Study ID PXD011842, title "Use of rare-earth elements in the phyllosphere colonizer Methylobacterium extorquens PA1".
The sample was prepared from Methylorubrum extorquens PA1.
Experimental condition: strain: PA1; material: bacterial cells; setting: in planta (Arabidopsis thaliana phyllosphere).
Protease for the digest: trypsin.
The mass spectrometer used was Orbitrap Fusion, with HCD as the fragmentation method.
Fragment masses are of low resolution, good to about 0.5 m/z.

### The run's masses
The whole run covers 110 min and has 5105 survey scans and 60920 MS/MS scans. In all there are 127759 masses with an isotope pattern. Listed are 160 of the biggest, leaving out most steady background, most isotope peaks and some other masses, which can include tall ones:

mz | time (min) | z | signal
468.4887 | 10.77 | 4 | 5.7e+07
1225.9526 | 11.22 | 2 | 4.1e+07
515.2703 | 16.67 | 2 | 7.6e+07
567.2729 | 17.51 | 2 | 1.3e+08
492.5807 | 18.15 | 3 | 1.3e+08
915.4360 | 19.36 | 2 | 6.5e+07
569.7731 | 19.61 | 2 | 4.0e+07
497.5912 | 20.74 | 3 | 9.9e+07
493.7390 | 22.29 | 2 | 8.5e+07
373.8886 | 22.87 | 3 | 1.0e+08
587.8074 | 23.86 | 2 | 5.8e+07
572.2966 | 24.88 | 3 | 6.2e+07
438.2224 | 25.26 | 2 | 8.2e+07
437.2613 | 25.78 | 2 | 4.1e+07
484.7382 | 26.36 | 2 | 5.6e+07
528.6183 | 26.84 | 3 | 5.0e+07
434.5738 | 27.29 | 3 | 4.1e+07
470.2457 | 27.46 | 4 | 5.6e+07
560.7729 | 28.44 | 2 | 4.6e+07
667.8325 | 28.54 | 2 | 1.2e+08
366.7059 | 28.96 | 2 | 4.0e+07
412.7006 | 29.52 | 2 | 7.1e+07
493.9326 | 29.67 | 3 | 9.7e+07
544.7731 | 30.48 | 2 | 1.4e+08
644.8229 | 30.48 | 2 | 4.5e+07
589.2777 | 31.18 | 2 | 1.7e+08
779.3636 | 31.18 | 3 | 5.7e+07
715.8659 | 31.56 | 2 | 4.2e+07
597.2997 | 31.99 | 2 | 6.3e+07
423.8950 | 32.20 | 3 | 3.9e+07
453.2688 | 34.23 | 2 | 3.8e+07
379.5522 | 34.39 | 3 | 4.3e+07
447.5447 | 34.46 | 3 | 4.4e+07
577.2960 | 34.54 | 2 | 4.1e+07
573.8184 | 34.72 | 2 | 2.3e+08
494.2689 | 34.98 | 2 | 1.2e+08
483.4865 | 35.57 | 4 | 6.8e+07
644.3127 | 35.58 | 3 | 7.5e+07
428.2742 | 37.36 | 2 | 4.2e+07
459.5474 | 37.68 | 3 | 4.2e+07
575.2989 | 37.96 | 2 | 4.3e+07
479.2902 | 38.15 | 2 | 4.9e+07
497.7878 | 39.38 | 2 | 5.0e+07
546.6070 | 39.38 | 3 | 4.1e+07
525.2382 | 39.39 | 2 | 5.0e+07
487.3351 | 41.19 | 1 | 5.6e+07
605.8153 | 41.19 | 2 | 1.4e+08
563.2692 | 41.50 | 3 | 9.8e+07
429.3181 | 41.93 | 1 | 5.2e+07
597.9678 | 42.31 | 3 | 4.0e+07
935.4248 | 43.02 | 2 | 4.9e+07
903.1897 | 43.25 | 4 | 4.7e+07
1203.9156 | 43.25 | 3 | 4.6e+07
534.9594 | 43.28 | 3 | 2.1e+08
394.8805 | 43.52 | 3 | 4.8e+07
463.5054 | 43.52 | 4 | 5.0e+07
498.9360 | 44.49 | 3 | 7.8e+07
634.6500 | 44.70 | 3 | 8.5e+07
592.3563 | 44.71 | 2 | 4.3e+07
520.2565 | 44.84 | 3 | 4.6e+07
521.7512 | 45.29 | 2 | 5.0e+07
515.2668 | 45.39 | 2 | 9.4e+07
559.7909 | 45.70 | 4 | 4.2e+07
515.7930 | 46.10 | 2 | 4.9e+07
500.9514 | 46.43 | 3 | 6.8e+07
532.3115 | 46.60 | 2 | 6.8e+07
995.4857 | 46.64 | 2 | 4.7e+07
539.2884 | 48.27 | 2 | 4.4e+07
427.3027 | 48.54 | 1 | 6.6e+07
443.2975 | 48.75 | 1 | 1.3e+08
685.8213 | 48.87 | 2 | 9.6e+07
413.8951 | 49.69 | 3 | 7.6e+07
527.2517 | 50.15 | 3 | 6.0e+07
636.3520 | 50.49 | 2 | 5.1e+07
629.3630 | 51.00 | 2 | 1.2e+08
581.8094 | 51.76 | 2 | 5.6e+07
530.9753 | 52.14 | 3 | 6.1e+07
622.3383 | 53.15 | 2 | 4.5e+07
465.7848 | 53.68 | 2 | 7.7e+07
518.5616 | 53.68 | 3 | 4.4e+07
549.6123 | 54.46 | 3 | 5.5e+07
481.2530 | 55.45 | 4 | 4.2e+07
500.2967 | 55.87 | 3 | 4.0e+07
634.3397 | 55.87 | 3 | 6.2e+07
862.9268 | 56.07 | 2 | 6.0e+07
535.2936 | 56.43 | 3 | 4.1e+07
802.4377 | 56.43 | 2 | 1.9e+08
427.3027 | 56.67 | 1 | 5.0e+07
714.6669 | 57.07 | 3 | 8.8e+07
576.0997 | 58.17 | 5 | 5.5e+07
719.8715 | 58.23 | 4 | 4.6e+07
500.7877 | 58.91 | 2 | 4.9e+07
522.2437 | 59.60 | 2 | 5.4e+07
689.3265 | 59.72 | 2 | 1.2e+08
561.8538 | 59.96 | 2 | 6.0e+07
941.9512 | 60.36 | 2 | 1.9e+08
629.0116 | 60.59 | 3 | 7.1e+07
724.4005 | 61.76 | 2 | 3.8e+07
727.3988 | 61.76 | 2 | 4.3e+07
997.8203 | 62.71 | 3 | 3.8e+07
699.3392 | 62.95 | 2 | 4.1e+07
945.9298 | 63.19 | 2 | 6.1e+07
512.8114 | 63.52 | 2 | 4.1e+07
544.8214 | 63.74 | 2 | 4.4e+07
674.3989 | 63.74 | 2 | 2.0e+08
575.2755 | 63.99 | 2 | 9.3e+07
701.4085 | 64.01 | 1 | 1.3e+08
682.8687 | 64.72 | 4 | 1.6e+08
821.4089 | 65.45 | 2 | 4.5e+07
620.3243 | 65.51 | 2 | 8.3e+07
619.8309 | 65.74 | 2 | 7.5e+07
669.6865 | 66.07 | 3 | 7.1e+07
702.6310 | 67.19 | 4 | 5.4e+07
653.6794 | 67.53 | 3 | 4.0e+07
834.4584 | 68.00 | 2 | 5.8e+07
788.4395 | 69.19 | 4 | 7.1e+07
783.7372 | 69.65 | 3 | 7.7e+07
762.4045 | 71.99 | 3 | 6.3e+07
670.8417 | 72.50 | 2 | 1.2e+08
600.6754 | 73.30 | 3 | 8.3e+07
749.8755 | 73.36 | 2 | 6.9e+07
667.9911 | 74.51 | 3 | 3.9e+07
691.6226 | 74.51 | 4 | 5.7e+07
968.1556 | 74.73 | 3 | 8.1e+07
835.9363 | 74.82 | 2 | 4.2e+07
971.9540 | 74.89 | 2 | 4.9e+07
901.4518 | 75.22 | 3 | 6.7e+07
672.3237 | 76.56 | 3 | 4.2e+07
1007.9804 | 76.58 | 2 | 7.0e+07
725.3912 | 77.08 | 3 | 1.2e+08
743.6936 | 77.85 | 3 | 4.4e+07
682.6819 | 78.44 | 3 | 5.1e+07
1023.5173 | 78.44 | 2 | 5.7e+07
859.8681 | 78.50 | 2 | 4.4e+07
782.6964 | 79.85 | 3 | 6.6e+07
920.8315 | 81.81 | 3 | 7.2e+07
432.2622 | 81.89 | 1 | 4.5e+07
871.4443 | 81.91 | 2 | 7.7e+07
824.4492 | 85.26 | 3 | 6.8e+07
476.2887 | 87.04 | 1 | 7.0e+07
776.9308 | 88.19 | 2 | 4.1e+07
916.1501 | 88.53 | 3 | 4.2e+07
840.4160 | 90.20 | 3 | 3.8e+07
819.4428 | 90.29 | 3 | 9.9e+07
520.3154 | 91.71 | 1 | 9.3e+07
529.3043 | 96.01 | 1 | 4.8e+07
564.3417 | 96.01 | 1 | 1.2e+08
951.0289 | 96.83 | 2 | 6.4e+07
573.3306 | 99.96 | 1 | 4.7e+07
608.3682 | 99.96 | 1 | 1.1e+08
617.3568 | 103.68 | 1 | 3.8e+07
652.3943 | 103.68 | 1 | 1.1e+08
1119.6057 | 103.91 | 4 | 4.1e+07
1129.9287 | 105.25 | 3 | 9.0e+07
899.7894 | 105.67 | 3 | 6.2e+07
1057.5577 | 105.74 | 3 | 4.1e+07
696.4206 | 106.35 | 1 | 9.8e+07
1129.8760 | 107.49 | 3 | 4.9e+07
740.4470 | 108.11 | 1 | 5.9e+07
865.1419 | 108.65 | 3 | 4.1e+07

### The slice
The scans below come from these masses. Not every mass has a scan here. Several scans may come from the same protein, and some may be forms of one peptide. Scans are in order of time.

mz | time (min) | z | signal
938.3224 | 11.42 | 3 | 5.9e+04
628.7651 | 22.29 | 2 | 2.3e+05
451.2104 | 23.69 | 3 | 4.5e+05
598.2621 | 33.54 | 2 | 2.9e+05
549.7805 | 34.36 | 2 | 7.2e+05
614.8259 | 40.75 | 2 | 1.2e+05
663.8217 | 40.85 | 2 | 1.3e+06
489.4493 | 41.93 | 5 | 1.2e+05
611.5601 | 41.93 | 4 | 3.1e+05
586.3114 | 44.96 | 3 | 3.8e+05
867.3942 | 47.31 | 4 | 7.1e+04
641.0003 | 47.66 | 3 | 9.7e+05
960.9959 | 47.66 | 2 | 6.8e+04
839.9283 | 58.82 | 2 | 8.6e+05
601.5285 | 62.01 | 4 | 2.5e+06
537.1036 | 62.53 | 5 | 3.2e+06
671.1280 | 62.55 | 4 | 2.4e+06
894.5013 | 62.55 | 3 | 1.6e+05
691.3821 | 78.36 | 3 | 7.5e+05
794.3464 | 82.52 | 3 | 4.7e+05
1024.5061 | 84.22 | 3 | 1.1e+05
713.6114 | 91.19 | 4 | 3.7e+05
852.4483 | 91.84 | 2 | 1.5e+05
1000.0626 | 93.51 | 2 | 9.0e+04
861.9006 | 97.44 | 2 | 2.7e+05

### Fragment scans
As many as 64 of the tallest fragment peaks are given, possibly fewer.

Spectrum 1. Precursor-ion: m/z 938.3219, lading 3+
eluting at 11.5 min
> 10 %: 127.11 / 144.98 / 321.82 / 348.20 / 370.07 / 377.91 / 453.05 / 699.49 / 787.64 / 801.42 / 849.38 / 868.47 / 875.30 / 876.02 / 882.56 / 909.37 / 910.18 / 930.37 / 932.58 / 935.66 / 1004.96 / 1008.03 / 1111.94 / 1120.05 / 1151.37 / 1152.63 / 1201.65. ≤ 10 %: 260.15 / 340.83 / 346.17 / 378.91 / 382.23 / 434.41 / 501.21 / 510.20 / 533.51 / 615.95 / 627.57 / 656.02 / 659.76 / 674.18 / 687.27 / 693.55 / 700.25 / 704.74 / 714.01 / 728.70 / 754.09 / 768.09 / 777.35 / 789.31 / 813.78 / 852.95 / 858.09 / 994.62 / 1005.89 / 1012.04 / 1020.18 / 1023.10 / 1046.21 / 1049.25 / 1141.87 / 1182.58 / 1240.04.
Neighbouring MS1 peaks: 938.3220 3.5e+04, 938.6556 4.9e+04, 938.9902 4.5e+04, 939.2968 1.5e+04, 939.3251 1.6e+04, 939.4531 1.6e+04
Assignment: no peptide assigned

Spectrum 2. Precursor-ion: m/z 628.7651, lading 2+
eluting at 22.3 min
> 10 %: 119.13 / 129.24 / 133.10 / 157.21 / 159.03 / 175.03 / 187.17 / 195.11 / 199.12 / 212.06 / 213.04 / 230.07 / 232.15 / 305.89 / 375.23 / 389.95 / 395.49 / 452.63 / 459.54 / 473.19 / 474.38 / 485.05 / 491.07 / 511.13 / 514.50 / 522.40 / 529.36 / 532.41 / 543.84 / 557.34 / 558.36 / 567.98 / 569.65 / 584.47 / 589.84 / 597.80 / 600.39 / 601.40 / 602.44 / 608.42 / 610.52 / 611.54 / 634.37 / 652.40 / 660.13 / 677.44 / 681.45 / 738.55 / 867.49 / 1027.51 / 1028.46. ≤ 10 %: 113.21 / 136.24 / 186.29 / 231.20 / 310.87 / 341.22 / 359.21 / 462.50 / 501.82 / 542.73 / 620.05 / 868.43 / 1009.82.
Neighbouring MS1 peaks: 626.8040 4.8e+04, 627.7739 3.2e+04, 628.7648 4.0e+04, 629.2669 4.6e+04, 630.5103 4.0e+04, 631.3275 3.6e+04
Assignment: TQC(cam)ESEFAER
Reliability: 0.99
Competing matches: none
Protein: dTDP-4-dehydrorhamnose 3,5-epimerase (KEC54_04240, A0AAX3WHI2, Methylorubrum extorquens)
Matched peaks: y1-H2O+ 157.21; y1+ 175.03; b2-H2O+ 212.06; b2+ 230.07; y3+ 375.23; y8++ 514.50; y4+ 522.40; p-H2O++ 620.05; y5-NH3+ 634.37; y6+ 738.55; y7+ 867.49; y7+ 13C 868.43; y8+ 1027.51; y8+ 13C 1028.46

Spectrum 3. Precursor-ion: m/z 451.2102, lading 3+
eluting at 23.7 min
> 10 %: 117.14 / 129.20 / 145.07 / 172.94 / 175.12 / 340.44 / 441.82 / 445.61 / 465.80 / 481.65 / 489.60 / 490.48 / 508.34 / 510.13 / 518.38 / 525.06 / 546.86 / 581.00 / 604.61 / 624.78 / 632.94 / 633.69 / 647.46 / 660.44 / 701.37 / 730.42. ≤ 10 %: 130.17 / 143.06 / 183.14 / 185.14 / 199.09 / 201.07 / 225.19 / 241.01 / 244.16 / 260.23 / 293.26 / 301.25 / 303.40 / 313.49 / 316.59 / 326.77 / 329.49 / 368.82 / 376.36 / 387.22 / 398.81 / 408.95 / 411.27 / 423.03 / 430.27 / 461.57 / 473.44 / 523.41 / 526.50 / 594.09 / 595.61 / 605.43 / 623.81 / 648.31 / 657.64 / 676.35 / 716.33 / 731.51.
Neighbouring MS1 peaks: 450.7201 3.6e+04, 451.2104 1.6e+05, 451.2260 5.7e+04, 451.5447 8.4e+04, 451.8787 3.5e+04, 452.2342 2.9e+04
Assignment: SGDGGPGC(cam)VSFRR
Reliability: 0.90
Competing matches: none
Protein: GTPase Obg (obg, A9VYM4, Methylorubrum extorquens)
Matched peaks: a2+ 117.14; b2+ 145.07; y1+ 175.12; b3+ 260.23; y8++ 489.60; y9++ 518.38; y10++ 546.86; y11++ 604.61; y12++ 632.94; y5-NH3+ 647.46

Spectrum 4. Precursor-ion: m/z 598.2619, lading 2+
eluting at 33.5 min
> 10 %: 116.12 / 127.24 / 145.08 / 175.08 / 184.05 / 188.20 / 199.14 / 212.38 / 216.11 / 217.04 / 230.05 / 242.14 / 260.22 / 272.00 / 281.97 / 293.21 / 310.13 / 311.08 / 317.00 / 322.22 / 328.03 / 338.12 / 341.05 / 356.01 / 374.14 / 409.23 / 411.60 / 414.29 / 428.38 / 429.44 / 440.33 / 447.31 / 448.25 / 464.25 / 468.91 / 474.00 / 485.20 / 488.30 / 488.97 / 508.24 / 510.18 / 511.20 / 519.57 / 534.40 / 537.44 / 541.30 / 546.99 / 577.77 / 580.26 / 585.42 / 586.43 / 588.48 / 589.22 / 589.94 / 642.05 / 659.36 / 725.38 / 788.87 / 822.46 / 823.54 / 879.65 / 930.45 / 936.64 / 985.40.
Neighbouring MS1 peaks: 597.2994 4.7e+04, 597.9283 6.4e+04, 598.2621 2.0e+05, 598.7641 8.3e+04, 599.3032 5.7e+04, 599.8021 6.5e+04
Compared with scan 3, the neutral mass is about 156.10 Da lighter. Shared peaks include scan 3's b2+, b3+ and y1+. Shifted by that mass, divided by the ion's charge: that scan's y8++ to 411.60 (y7++ here), y9++ to 440.33 (y8++ here), y10++ to 468.91 (y9++ here).
Assignment: SGDGGPGC(cam)VSFR
Reliability: 0.99
Competing matches: none
Protein: GTPase Obg (obg, A9VYM4, Methylorubrum extorquens)
Matched peaks: b2+ 145.08; y1+ 175.08; b3-H2O+ 242.14; b3+ 260.22; b4+ 317.00; y2+ 322.22; b5-H2O+ 356.01; b5+ 374.14; y3+ 409.23; y7++ 411.60; y8++ 440.33; y9++ 468.91; y4+ 508.24; b7-H2O+ 510.18; p-H2O++ 589.22; y6+ 725.38; y7+ 822.46; y7+ 13C 823.54; y9+ 936.64

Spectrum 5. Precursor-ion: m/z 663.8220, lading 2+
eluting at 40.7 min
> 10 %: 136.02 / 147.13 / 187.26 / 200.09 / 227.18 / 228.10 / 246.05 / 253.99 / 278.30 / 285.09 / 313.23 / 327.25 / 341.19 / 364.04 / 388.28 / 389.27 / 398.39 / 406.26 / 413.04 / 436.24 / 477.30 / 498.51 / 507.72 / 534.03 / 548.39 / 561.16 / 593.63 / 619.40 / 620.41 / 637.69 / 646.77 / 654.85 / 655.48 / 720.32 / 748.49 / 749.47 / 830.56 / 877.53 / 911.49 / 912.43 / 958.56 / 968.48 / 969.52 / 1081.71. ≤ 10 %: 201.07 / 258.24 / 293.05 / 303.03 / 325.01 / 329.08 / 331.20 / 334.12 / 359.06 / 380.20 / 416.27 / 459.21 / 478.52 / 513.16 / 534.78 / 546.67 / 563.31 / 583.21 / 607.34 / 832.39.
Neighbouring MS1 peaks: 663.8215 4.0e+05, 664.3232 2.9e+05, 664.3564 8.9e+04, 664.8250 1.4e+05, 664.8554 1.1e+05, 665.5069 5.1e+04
Assignment: SGTLGYEAAAQMK
Reliability: 0.99
Competing matches: none
Protein: Succinate--CoA ligase [ADP-forming] subunit alpha (mtkB, A0A1S1P988, Methylorubrum extorquens)
Matched peaks: imm. Y 136.02; y1+ 147.13; b3-H2O+ 228.10; b3+ 246.05; y2+ 278.30; a4+ 331.20; b4-H2O+ 341.19; a5+ or y3-H2O+ 388.28; y3+ 406.26; b5+ 416.27; y4-H2O+ 459.21; y4+ 477.30; y5+ 548.39; y6+ 619.40; p-H2O++ 654.85; y7+ 748.49; y7+ 13C 749.47; b9-H2O+ 832.39; y8+ 911.49; y8+ 13C 912.43; y9+ 968.48; y9+ 13C 969.52; y10+ 1081.71

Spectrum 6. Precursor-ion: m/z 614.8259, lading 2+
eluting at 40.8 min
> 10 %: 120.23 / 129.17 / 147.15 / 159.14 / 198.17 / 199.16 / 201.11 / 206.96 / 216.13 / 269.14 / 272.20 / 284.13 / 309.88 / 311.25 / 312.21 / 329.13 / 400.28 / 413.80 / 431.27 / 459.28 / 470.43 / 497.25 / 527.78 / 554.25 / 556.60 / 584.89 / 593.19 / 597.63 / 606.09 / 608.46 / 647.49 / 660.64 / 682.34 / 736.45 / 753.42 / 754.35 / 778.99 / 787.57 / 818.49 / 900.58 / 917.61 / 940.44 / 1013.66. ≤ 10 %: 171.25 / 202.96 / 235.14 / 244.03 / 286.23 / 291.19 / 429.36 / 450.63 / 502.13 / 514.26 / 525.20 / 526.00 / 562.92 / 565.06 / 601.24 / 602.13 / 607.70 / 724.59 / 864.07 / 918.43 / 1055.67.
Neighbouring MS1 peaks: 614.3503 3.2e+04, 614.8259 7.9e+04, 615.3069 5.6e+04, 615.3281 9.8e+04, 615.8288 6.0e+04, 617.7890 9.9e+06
Assignment: QSLFAQGPQPR
Reliability: 0.99
Competing matches: none
Protein: Glycosyltransferase (KEC54_04145, A0AAX3WGX0, Methylorubrum extorquens)
Matched peaks: imm. F 120.23; b2-H2O+ 198.17; b2+ 216.13; y2+ 272.20; b3-H2O+ 311.25; b3-NH3+ 312.21; b3+ 329.13; y3+ 400.28; b4-NH3+ 459.28; y4+ 497.25; y5+ 554.25; p-H2O++ 606.09; y6+ 682.34; y7+ 753.42; y7+ 13C 754.35; y8+ 900.58; b9-NH3+ 940.44; y9+ 1013.66

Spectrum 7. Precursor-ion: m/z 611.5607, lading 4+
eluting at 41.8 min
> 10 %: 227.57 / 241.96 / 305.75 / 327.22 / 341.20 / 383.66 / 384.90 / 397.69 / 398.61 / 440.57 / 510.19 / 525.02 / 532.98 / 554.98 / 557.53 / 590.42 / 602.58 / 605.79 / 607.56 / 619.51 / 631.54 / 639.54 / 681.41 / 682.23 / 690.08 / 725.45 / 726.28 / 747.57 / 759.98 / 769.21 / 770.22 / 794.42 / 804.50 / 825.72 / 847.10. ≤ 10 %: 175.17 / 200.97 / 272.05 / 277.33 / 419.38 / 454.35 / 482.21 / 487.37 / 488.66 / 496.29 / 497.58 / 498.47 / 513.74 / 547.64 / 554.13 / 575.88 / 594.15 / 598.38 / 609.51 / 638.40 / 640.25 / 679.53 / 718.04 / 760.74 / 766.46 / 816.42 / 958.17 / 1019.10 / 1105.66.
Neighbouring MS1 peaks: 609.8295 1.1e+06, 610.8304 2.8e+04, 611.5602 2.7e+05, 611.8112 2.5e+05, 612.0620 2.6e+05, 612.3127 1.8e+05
Assignment: RMGHAGAIISATGDSAAEKAEIMR
Reliability: 0.99
Competing matches: none
Protein: Succinate--CoA ligase [ADP-forming] subunit alpha (mtkB, A0A1S1P988, Methylorubrum extorquens)
Matched peaks: y1+ 175.17; b4++ 241.96; b5++ 277.33; b6++ 305.75; b3-H2O+ 327.22; b7++ 341.20; b8++ 397.69; y3+ 419.38; b4+ 482.21; y5+ 619.51; y12++ 639.54; b7+ 681.41; b7+ 13C 682.23; y13++ 690.08; y14++ 725.45; y6+ 747.57; y15++ 769.21; b8+ 794.42; y16++ 825.72; y10+ 1105.66

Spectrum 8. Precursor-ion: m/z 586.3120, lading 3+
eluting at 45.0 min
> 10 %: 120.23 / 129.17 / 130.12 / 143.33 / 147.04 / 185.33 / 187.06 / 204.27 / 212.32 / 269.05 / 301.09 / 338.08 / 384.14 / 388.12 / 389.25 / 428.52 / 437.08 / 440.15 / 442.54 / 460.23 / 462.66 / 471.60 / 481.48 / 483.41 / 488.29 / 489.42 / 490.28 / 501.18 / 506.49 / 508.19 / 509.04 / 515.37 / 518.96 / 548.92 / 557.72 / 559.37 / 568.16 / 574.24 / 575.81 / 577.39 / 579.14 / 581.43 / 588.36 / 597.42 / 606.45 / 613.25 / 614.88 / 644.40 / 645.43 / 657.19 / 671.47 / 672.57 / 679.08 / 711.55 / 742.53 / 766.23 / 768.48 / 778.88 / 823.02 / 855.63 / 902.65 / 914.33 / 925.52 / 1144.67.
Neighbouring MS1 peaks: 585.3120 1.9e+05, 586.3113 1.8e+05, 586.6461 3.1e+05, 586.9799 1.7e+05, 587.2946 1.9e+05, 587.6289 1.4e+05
Assignment: RTMVVGPNC(cam)AGIISPGK
Reliability: 0.99
Competing matches: none
Protein: Succinate--CoA ligase [ADP-forming] subunit alpha (mtkB, A0A1S1P988, Methylorubrum extorquens)
Matched peaks: a1+ or y1-H2O+ 129.17; y1+ 147.04; y2-NH3+ 187.06; y2+ 204.27; y3+ 301.09; y4+ 388.12; b8++ 428.52; b4+ 488.29; b4+ 13C 489.42; y5+ 501.18; b9++ 508.19; y10++ 509.04; y11++ 557.72; y6-NH3+ 597.42; b6+ 644.40; b6+ 13C 645.43; y7+ 671.47; y8+ 742.53; b15-H2O++ 768.48; b8+ 855.63; y9+ 902.65

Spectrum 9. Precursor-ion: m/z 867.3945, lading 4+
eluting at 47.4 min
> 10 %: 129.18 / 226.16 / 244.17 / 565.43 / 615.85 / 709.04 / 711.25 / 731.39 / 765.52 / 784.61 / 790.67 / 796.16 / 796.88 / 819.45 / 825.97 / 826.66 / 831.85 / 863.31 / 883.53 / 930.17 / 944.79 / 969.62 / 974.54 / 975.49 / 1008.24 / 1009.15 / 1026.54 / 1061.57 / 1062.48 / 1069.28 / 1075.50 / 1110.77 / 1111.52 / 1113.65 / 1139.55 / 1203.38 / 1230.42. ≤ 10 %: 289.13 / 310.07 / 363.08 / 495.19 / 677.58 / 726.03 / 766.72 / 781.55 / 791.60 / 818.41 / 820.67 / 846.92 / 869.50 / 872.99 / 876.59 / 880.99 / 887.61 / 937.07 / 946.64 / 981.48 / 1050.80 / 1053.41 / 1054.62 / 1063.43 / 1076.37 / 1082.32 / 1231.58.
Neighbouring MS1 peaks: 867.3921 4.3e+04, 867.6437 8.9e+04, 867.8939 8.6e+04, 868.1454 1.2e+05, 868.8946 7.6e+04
Assignment: unknown

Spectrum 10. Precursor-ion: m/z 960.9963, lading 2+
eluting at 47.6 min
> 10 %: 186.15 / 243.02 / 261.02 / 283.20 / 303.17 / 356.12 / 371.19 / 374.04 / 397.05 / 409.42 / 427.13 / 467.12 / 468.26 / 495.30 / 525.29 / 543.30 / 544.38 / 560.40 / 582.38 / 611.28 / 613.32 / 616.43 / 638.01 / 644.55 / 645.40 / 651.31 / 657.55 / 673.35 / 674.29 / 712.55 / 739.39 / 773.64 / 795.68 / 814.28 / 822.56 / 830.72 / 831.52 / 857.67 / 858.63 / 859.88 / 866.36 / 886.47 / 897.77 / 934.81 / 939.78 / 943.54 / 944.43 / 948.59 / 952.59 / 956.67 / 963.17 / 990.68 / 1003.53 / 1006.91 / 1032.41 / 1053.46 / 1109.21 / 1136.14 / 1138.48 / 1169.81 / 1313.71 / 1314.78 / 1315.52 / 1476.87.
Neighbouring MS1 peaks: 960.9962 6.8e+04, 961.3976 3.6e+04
Assignment: EMIAYGSNVVGGVTPGKGGK
Reliability: 0.99
Competing matches: none
Protein: Succinate--CoA ligase [ADP-forming] subunit alpha (mtkB, A0A1S1P988, Methylorubrum extorquens)
Matched peaks: y2-H2O+ 186.15; b2-H2O+ or y3-H2O+ 243.02; b2+ or y3+ 261.02; b3-H2O+ 356.12; y4-H2O+ 371.19; b3+ 374.04; b4-H2O+ 427.13; y6-H2O+ 525.29; y6+ 543.30; y6+ 13C 544.38; y7+ 644.55; y7+ 13C 645.40; y15++ 657.55; y16++ 739.39; y10+ 857.67; y10+ 13C 858.63; b8+ 866.36; b9-NH3+ 948.59; y11+ 956.67; y13+ 1169.81; y15+ 1313.71; y15+ 13C 1314.78; y16+ 1476.87

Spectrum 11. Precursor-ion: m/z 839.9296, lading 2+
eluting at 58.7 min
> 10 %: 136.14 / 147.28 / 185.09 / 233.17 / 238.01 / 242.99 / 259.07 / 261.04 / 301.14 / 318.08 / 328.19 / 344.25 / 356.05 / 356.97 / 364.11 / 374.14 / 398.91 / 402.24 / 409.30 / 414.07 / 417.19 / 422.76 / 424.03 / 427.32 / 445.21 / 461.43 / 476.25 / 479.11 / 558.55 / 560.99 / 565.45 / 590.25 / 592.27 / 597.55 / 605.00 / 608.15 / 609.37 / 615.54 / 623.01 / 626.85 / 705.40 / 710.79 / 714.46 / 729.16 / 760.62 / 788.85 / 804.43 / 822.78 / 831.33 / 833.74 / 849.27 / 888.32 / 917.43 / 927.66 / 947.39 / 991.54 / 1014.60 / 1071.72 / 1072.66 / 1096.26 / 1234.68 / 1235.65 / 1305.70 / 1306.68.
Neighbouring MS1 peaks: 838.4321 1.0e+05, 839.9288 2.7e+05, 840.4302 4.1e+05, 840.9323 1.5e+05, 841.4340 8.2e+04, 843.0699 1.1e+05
Compared with scan 10, the neutral mass is about 242.13 Da lighter. Shared peaks include that scan's b3+. Moved by the same mass: that scan's y6+ to 301.14 (y3+ here), y7+ to 402.24 (y4+ here), y10+ to 615.54 (y7+ here), y11+ to 714.46 (y8+ here), y13+ to 927.66 (y10+ here).
Assignment: EMIAYGSNVVGGVTPGK
Reliability: 0.99
Competing matches: none
Protein: Succinate--CoA ligase [ADP-forming] subunit alpha (mtkB, A0A1S1P988, Methylorubrum extorquens)
Matched peaks: imm. Y 136.14; y1+ 147.28; a2+ 233.17; b2-H2O+ 242.99; b2+ 261.04; y3+ 301.14; b3-H2O+ 356.05; b3-H2O+ 13C 356.97; b3+ 374.14; y4+ 402.24; a4+ 417.19; b4-H2O+ 427.32; b4+ 445.21; y6+ 558.55; b5-H2O+ 590.25; b5+ 608.15; y7+ 615.54; y8+ 714.46; b8-NH3+ 849.27; y10+ 927.66; b9-H2O+ 947.39; y11+ 1014.60; y12+ 1071.72; y12+ 13C 1072.66; y13+ 1234.68; y13+ 13C 1235.65; y14+ 1305.70

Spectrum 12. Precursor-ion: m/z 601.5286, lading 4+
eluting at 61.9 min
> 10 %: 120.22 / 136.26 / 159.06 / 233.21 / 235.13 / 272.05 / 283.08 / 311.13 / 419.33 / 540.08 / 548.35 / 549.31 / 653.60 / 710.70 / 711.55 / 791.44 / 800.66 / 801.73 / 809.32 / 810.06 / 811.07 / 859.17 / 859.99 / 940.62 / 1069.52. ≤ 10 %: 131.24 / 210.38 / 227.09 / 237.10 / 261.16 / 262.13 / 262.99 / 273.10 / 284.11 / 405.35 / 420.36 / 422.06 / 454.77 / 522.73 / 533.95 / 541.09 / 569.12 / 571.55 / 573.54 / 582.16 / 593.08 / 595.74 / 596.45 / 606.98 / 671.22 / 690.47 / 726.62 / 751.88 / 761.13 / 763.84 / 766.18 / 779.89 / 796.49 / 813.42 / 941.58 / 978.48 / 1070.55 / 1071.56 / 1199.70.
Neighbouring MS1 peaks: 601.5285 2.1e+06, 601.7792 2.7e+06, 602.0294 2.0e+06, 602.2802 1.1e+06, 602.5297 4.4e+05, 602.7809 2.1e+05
Assignment: unassigned

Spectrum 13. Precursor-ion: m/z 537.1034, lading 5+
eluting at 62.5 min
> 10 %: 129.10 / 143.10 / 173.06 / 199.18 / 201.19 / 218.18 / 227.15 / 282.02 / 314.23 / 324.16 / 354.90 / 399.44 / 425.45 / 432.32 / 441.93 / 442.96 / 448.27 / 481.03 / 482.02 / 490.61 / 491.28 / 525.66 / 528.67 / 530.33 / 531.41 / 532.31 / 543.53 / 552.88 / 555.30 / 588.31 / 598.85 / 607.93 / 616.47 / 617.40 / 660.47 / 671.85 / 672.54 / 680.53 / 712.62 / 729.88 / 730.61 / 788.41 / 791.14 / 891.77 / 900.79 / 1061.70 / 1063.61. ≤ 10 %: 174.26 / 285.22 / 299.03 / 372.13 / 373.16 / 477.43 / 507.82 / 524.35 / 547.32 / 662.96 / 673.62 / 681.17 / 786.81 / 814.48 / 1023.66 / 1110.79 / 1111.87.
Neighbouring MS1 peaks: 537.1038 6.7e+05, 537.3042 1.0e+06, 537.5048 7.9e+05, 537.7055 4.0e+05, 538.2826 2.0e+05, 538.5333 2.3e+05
Assignment: SILIDEKTPILVQGITGDKGTFHAK
Reliability: 0.99
Competing matches: none
Protein: Succinate--CoA ligase [ADP-forming] subunit alpha (mtkB, A0A1S1P988, Methylorubrum extorquens)
Matched peaks: y1-H2O+ 129.10; a2+ 173.06; b2+ 201.19; y2+ 218.18; b3+ 314.23; y9++ or y14-H2O+++ 481.03; b5-H2O+ 524.35; y10++ 531.41; y12++ 616.47; y6+ 660.47; y13++ 680.53; y14++ 729.88; y15++ 786.81; y7+ 788.41; y17++ 891.77; y10+ 1061.70; b10+ 1110.79; b10+ 13C 1111.87

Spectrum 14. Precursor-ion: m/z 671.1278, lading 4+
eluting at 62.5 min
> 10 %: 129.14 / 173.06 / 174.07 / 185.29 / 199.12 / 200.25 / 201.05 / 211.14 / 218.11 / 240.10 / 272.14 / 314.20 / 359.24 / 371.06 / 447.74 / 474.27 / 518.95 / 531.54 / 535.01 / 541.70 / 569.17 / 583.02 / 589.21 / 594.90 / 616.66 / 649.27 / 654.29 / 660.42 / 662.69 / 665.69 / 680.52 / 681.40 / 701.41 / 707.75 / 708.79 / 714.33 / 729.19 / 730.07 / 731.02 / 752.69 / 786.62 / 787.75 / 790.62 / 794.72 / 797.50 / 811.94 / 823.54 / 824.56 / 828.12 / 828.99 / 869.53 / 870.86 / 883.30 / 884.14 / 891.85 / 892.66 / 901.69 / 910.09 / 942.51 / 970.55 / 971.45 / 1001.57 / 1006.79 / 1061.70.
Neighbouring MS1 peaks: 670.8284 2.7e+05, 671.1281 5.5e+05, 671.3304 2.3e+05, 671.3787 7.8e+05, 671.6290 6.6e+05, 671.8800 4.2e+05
The same neutral mass as scan 13, at another charge and at about the same time. Recurring here: that scan's y2+, y6+, y10++, y12++, y13++, y14++, y15++ and y17++.
Assignment: SILIDEKTPILVQGITGDKGTFHAK
Reliability: 0.99
Competing matches: none
Protein: Succinate--CoA ligase [ADP-forming] subunit alpha (mtkB, A0A1S1P988, Methylorubrum extorquens)
Matched peaks: y1-H2O+ 129.14; a2+ 173.06; b2+ 201.05; y2+ 218.11; b3+ 314.20; y10++ 531.54; y17+++ 594.90; y12++ 616.66; y6+ 660.42; y13++ 680.52; y20+++ 714.33; y14++ 730.07; y21+++ 752.69; y15++ 786.62; y23+++ 828.12; y17++ 891.85; y18++ 942.51; y10+ or y20-H2O++ 1061.70

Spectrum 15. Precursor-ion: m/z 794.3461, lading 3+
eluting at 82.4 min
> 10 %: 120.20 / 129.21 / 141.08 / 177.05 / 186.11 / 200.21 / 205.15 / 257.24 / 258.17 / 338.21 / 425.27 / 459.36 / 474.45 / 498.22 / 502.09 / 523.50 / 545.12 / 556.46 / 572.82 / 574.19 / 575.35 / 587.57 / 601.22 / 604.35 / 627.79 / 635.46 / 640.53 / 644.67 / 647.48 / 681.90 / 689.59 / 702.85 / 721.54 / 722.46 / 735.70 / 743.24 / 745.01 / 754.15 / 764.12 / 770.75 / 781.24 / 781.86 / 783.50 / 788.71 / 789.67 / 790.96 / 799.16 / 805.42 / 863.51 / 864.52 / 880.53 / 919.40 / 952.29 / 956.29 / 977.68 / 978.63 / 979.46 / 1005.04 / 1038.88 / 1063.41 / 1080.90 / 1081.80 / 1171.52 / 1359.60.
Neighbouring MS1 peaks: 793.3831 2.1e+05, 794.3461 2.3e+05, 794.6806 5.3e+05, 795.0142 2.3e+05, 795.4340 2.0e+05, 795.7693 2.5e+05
Assignment: none found

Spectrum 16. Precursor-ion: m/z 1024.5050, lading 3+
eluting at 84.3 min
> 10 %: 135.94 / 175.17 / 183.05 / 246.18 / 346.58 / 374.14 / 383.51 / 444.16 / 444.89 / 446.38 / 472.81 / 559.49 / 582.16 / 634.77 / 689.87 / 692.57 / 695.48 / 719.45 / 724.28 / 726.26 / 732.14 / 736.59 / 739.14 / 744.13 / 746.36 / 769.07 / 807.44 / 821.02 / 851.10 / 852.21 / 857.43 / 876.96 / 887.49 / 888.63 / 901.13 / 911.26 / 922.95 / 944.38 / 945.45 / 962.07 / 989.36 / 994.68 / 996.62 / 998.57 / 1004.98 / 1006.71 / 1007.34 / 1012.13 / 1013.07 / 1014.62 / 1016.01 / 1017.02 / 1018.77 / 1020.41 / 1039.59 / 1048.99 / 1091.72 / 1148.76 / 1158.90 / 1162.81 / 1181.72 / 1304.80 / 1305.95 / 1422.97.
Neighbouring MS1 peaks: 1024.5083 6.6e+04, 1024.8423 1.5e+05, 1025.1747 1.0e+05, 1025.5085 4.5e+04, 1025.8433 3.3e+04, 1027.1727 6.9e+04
Assignment: ALYPHLDGVTLIENATNTGFGPAC(cam)NAGAAR
Reliability: 0.90
Competing matches: none
Protein: Glycosyltransferase (KEC54_04145, A0AAX3WGX0, Methylorubrum extorquens)
Matched peaks: imm. Y 135.94; y1+ 175.17; y2+ 246.18; y4+ 374.14; y10++ 472.81; y6+ 559.49; b6+ 695.48; y7+ 719.45; y15-H2O++ or y15-NH3++ 724.28; y9+ 887.49; y9+ 13C 888.63; y10+ 944.38; p-H2O+++ 1018.77; y11+ 1091.72; y12+ 1148.76; b11-H2O+ 1162.81; b13+ 1422.97

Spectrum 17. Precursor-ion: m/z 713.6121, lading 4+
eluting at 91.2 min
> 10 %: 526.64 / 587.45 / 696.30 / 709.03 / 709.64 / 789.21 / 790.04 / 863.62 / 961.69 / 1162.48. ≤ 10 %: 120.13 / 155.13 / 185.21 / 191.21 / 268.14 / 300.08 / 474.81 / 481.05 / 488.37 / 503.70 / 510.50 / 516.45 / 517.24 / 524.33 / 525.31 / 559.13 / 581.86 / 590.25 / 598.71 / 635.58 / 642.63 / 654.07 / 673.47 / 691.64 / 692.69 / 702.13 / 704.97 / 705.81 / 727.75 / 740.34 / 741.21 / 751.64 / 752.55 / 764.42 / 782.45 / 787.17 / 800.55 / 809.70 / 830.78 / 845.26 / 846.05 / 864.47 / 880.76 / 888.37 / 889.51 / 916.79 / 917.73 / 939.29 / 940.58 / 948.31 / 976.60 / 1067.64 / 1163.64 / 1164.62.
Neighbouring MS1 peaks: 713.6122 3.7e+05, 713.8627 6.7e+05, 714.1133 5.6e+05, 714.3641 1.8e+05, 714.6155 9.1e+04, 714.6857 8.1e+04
Assignment: SDEREFVLADIPGLIEGAHEGVGLGDR
Reliability: 0.99
Competing matches: none
Protein: GTPase Obg (obg, A9VYM4, Methylorubrum extorquens)
Matched peaks: imm. F 120.13; y16+++ 526.64; b10++ 581.86; y7+ 673.47; p-H2O++++ 709.03; b6+ 764.42; y16++ 789.21; y17++ or b7-H2O+ 845.26; b7+ 863.62; b7+ 13C 864.47; b8+ 976.60; y11+ 1067.64; b10+ 1162.48; b10+ 13C 1163.64

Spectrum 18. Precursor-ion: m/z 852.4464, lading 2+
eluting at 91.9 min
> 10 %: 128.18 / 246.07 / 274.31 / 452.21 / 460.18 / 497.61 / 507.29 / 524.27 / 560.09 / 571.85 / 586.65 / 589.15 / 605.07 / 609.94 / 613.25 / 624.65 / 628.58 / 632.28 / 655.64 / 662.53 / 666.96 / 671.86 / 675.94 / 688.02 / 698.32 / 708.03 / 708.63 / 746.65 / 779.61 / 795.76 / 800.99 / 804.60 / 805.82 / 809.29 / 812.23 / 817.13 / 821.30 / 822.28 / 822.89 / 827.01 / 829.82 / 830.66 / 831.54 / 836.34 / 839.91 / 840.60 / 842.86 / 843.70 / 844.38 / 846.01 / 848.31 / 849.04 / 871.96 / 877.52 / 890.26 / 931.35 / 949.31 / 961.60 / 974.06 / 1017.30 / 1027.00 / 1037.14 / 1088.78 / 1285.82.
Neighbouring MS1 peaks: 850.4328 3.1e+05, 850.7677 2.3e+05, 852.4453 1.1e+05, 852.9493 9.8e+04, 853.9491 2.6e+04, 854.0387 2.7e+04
Assignment: no reliable match

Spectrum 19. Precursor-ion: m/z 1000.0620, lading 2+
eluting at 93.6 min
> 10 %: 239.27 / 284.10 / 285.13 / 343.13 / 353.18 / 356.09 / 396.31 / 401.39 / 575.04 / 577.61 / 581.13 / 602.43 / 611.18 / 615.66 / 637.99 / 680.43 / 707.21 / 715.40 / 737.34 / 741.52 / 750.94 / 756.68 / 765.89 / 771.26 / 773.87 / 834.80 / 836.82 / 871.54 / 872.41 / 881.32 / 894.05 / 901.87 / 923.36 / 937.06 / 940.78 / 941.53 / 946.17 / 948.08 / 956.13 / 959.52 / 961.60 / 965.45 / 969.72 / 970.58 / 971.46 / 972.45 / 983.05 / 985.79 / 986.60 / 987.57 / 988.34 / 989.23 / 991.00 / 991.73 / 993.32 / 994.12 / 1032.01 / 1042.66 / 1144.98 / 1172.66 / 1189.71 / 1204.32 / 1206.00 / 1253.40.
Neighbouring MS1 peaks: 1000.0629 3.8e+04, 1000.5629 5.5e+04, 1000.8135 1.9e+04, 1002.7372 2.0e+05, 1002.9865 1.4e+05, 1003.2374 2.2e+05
Assignment: no peptide assigned

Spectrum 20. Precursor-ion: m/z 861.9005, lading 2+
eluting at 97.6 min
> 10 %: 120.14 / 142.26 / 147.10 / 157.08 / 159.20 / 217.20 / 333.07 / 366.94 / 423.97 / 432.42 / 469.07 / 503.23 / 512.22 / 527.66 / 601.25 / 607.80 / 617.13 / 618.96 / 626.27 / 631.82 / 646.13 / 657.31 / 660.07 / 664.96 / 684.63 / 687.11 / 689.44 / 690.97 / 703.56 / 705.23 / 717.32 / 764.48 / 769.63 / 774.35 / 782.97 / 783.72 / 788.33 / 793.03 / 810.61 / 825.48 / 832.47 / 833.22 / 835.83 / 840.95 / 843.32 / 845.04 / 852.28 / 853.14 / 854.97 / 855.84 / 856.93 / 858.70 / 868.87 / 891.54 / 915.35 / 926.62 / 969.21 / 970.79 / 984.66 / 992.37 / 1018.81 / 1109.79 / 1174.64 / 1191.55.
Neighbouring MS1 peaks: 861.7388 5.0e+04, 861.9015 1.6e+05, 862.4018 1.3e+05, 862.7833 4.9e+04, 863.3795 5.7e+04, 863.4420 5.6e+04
Assignment: GTPFENWWTGDVWK
Reliability: 0.99
Competing matches: none
Protein: Class I SAM-dependent methyltransferase (KEC54_27085, A0AAX3WGZ1, Methylorubrum extorquens)
Matched peaks: imm. F 120.14; y1+ 147.10; y2+ 333.07; b6+ 646.13; y6+ 705.23; y12++ 782.97; y7+ 891.54; y9+ 1191.55

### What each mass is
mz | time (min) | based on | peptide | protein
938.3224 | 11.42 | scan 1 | unlabelled | -
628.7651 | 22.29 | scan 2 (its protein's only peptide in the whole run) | TQC(cam)ESEFAER | dTDP-4-dehydrorhamnose 3,5-epimerase (A0AAX3WHI2) (rests on one peptide)
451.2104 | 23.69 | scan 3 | SGDGGPGC(cam)VSFRR | obg
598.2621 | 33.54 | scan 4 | SGDGGPGC(cam)VSFR | obg
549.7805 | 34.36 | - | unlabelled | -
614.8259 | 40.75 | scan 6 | QSLFAQGPQPR | Glycosyltransferase (A0AAX3WGX0)
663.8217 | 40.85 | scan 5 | SGTLGYEAAAQMK | mtkB
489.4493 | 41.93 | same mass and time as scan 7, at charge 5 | RMGHAGAIISATGDSAAEKAEIMR | mtkB
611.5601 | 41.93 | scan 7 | RMGHAGAIISATGDSAAEKAEIMR | mtkB
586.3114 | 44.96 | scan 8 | RTMVVGPNC(cam)AGIISPGK | mtkB
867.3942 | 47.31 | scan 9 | unlabelled | -
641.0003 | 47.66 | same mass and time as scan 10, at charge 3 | EMIAYGSNVVGGVTPGKGGK | mtkB
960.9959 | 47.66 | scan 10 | EMIAYGSNVVGGVTPGKGGK | mtkB
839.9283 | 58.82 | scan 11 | EMIAYGSNVVGGVTPGK | mtkB
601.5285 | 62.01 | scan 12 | unlabelled | -
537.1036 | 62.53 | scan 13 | SILIDEKTPILVQGITGDKGTFHAK | mtkB
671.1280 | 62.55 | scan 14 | SILIDEKTPILVQGITGDKGTFHAK | mtkB
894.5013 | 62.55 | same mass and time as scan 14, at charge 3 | SILIDEKTPILVQGITGDKGTFHAK | mtkB
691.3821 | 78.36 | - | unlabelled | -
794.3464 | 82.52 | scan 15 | unlabelled | -
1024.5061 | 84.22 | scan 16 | ALYPHLDGVTLIENATNTGFGPAC(cam)NAGAAR | Glycosyltransferase (A0AAX3WGX0)
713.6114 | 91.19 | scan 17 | SDEREFVLADIPGLIEGAHEGVGLGDR | obg
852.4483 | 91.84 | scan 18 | unlabelled | -
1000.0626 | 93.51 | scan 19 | unlabelled | -
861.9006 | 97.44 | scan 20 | GTPFENWWTGDVWK | Class I SAM-dependent methyltransferase (A0AAX3WGZ1)

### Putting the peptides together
- Scans 3, 4 and 17: 3 peptides of GTPase Obg (obg, A9VYM4, Methylorubrum extorquens). These scans cover residues 13-25 and 203-229 of its 344 residues.
- Scans 5, 7, 8, 10, 11, 13 and 14: 6 peptides of Succinate--CoA ligase [ADP-forming] subunit alpha (mtkB, A0A1S1P988, Methylorubrum extorquens). These scans cover residues 2-46, 120-136, 158-170 and 248-271 of its 296 residues.
- Scans 6 and 16: 2 peptides of Glycosyltransferase (KEC54_04145, A0AAX3WGX0, Methylorubrum extorquens). These scans cover residues 96-125 and 292-302 of its 691 residues.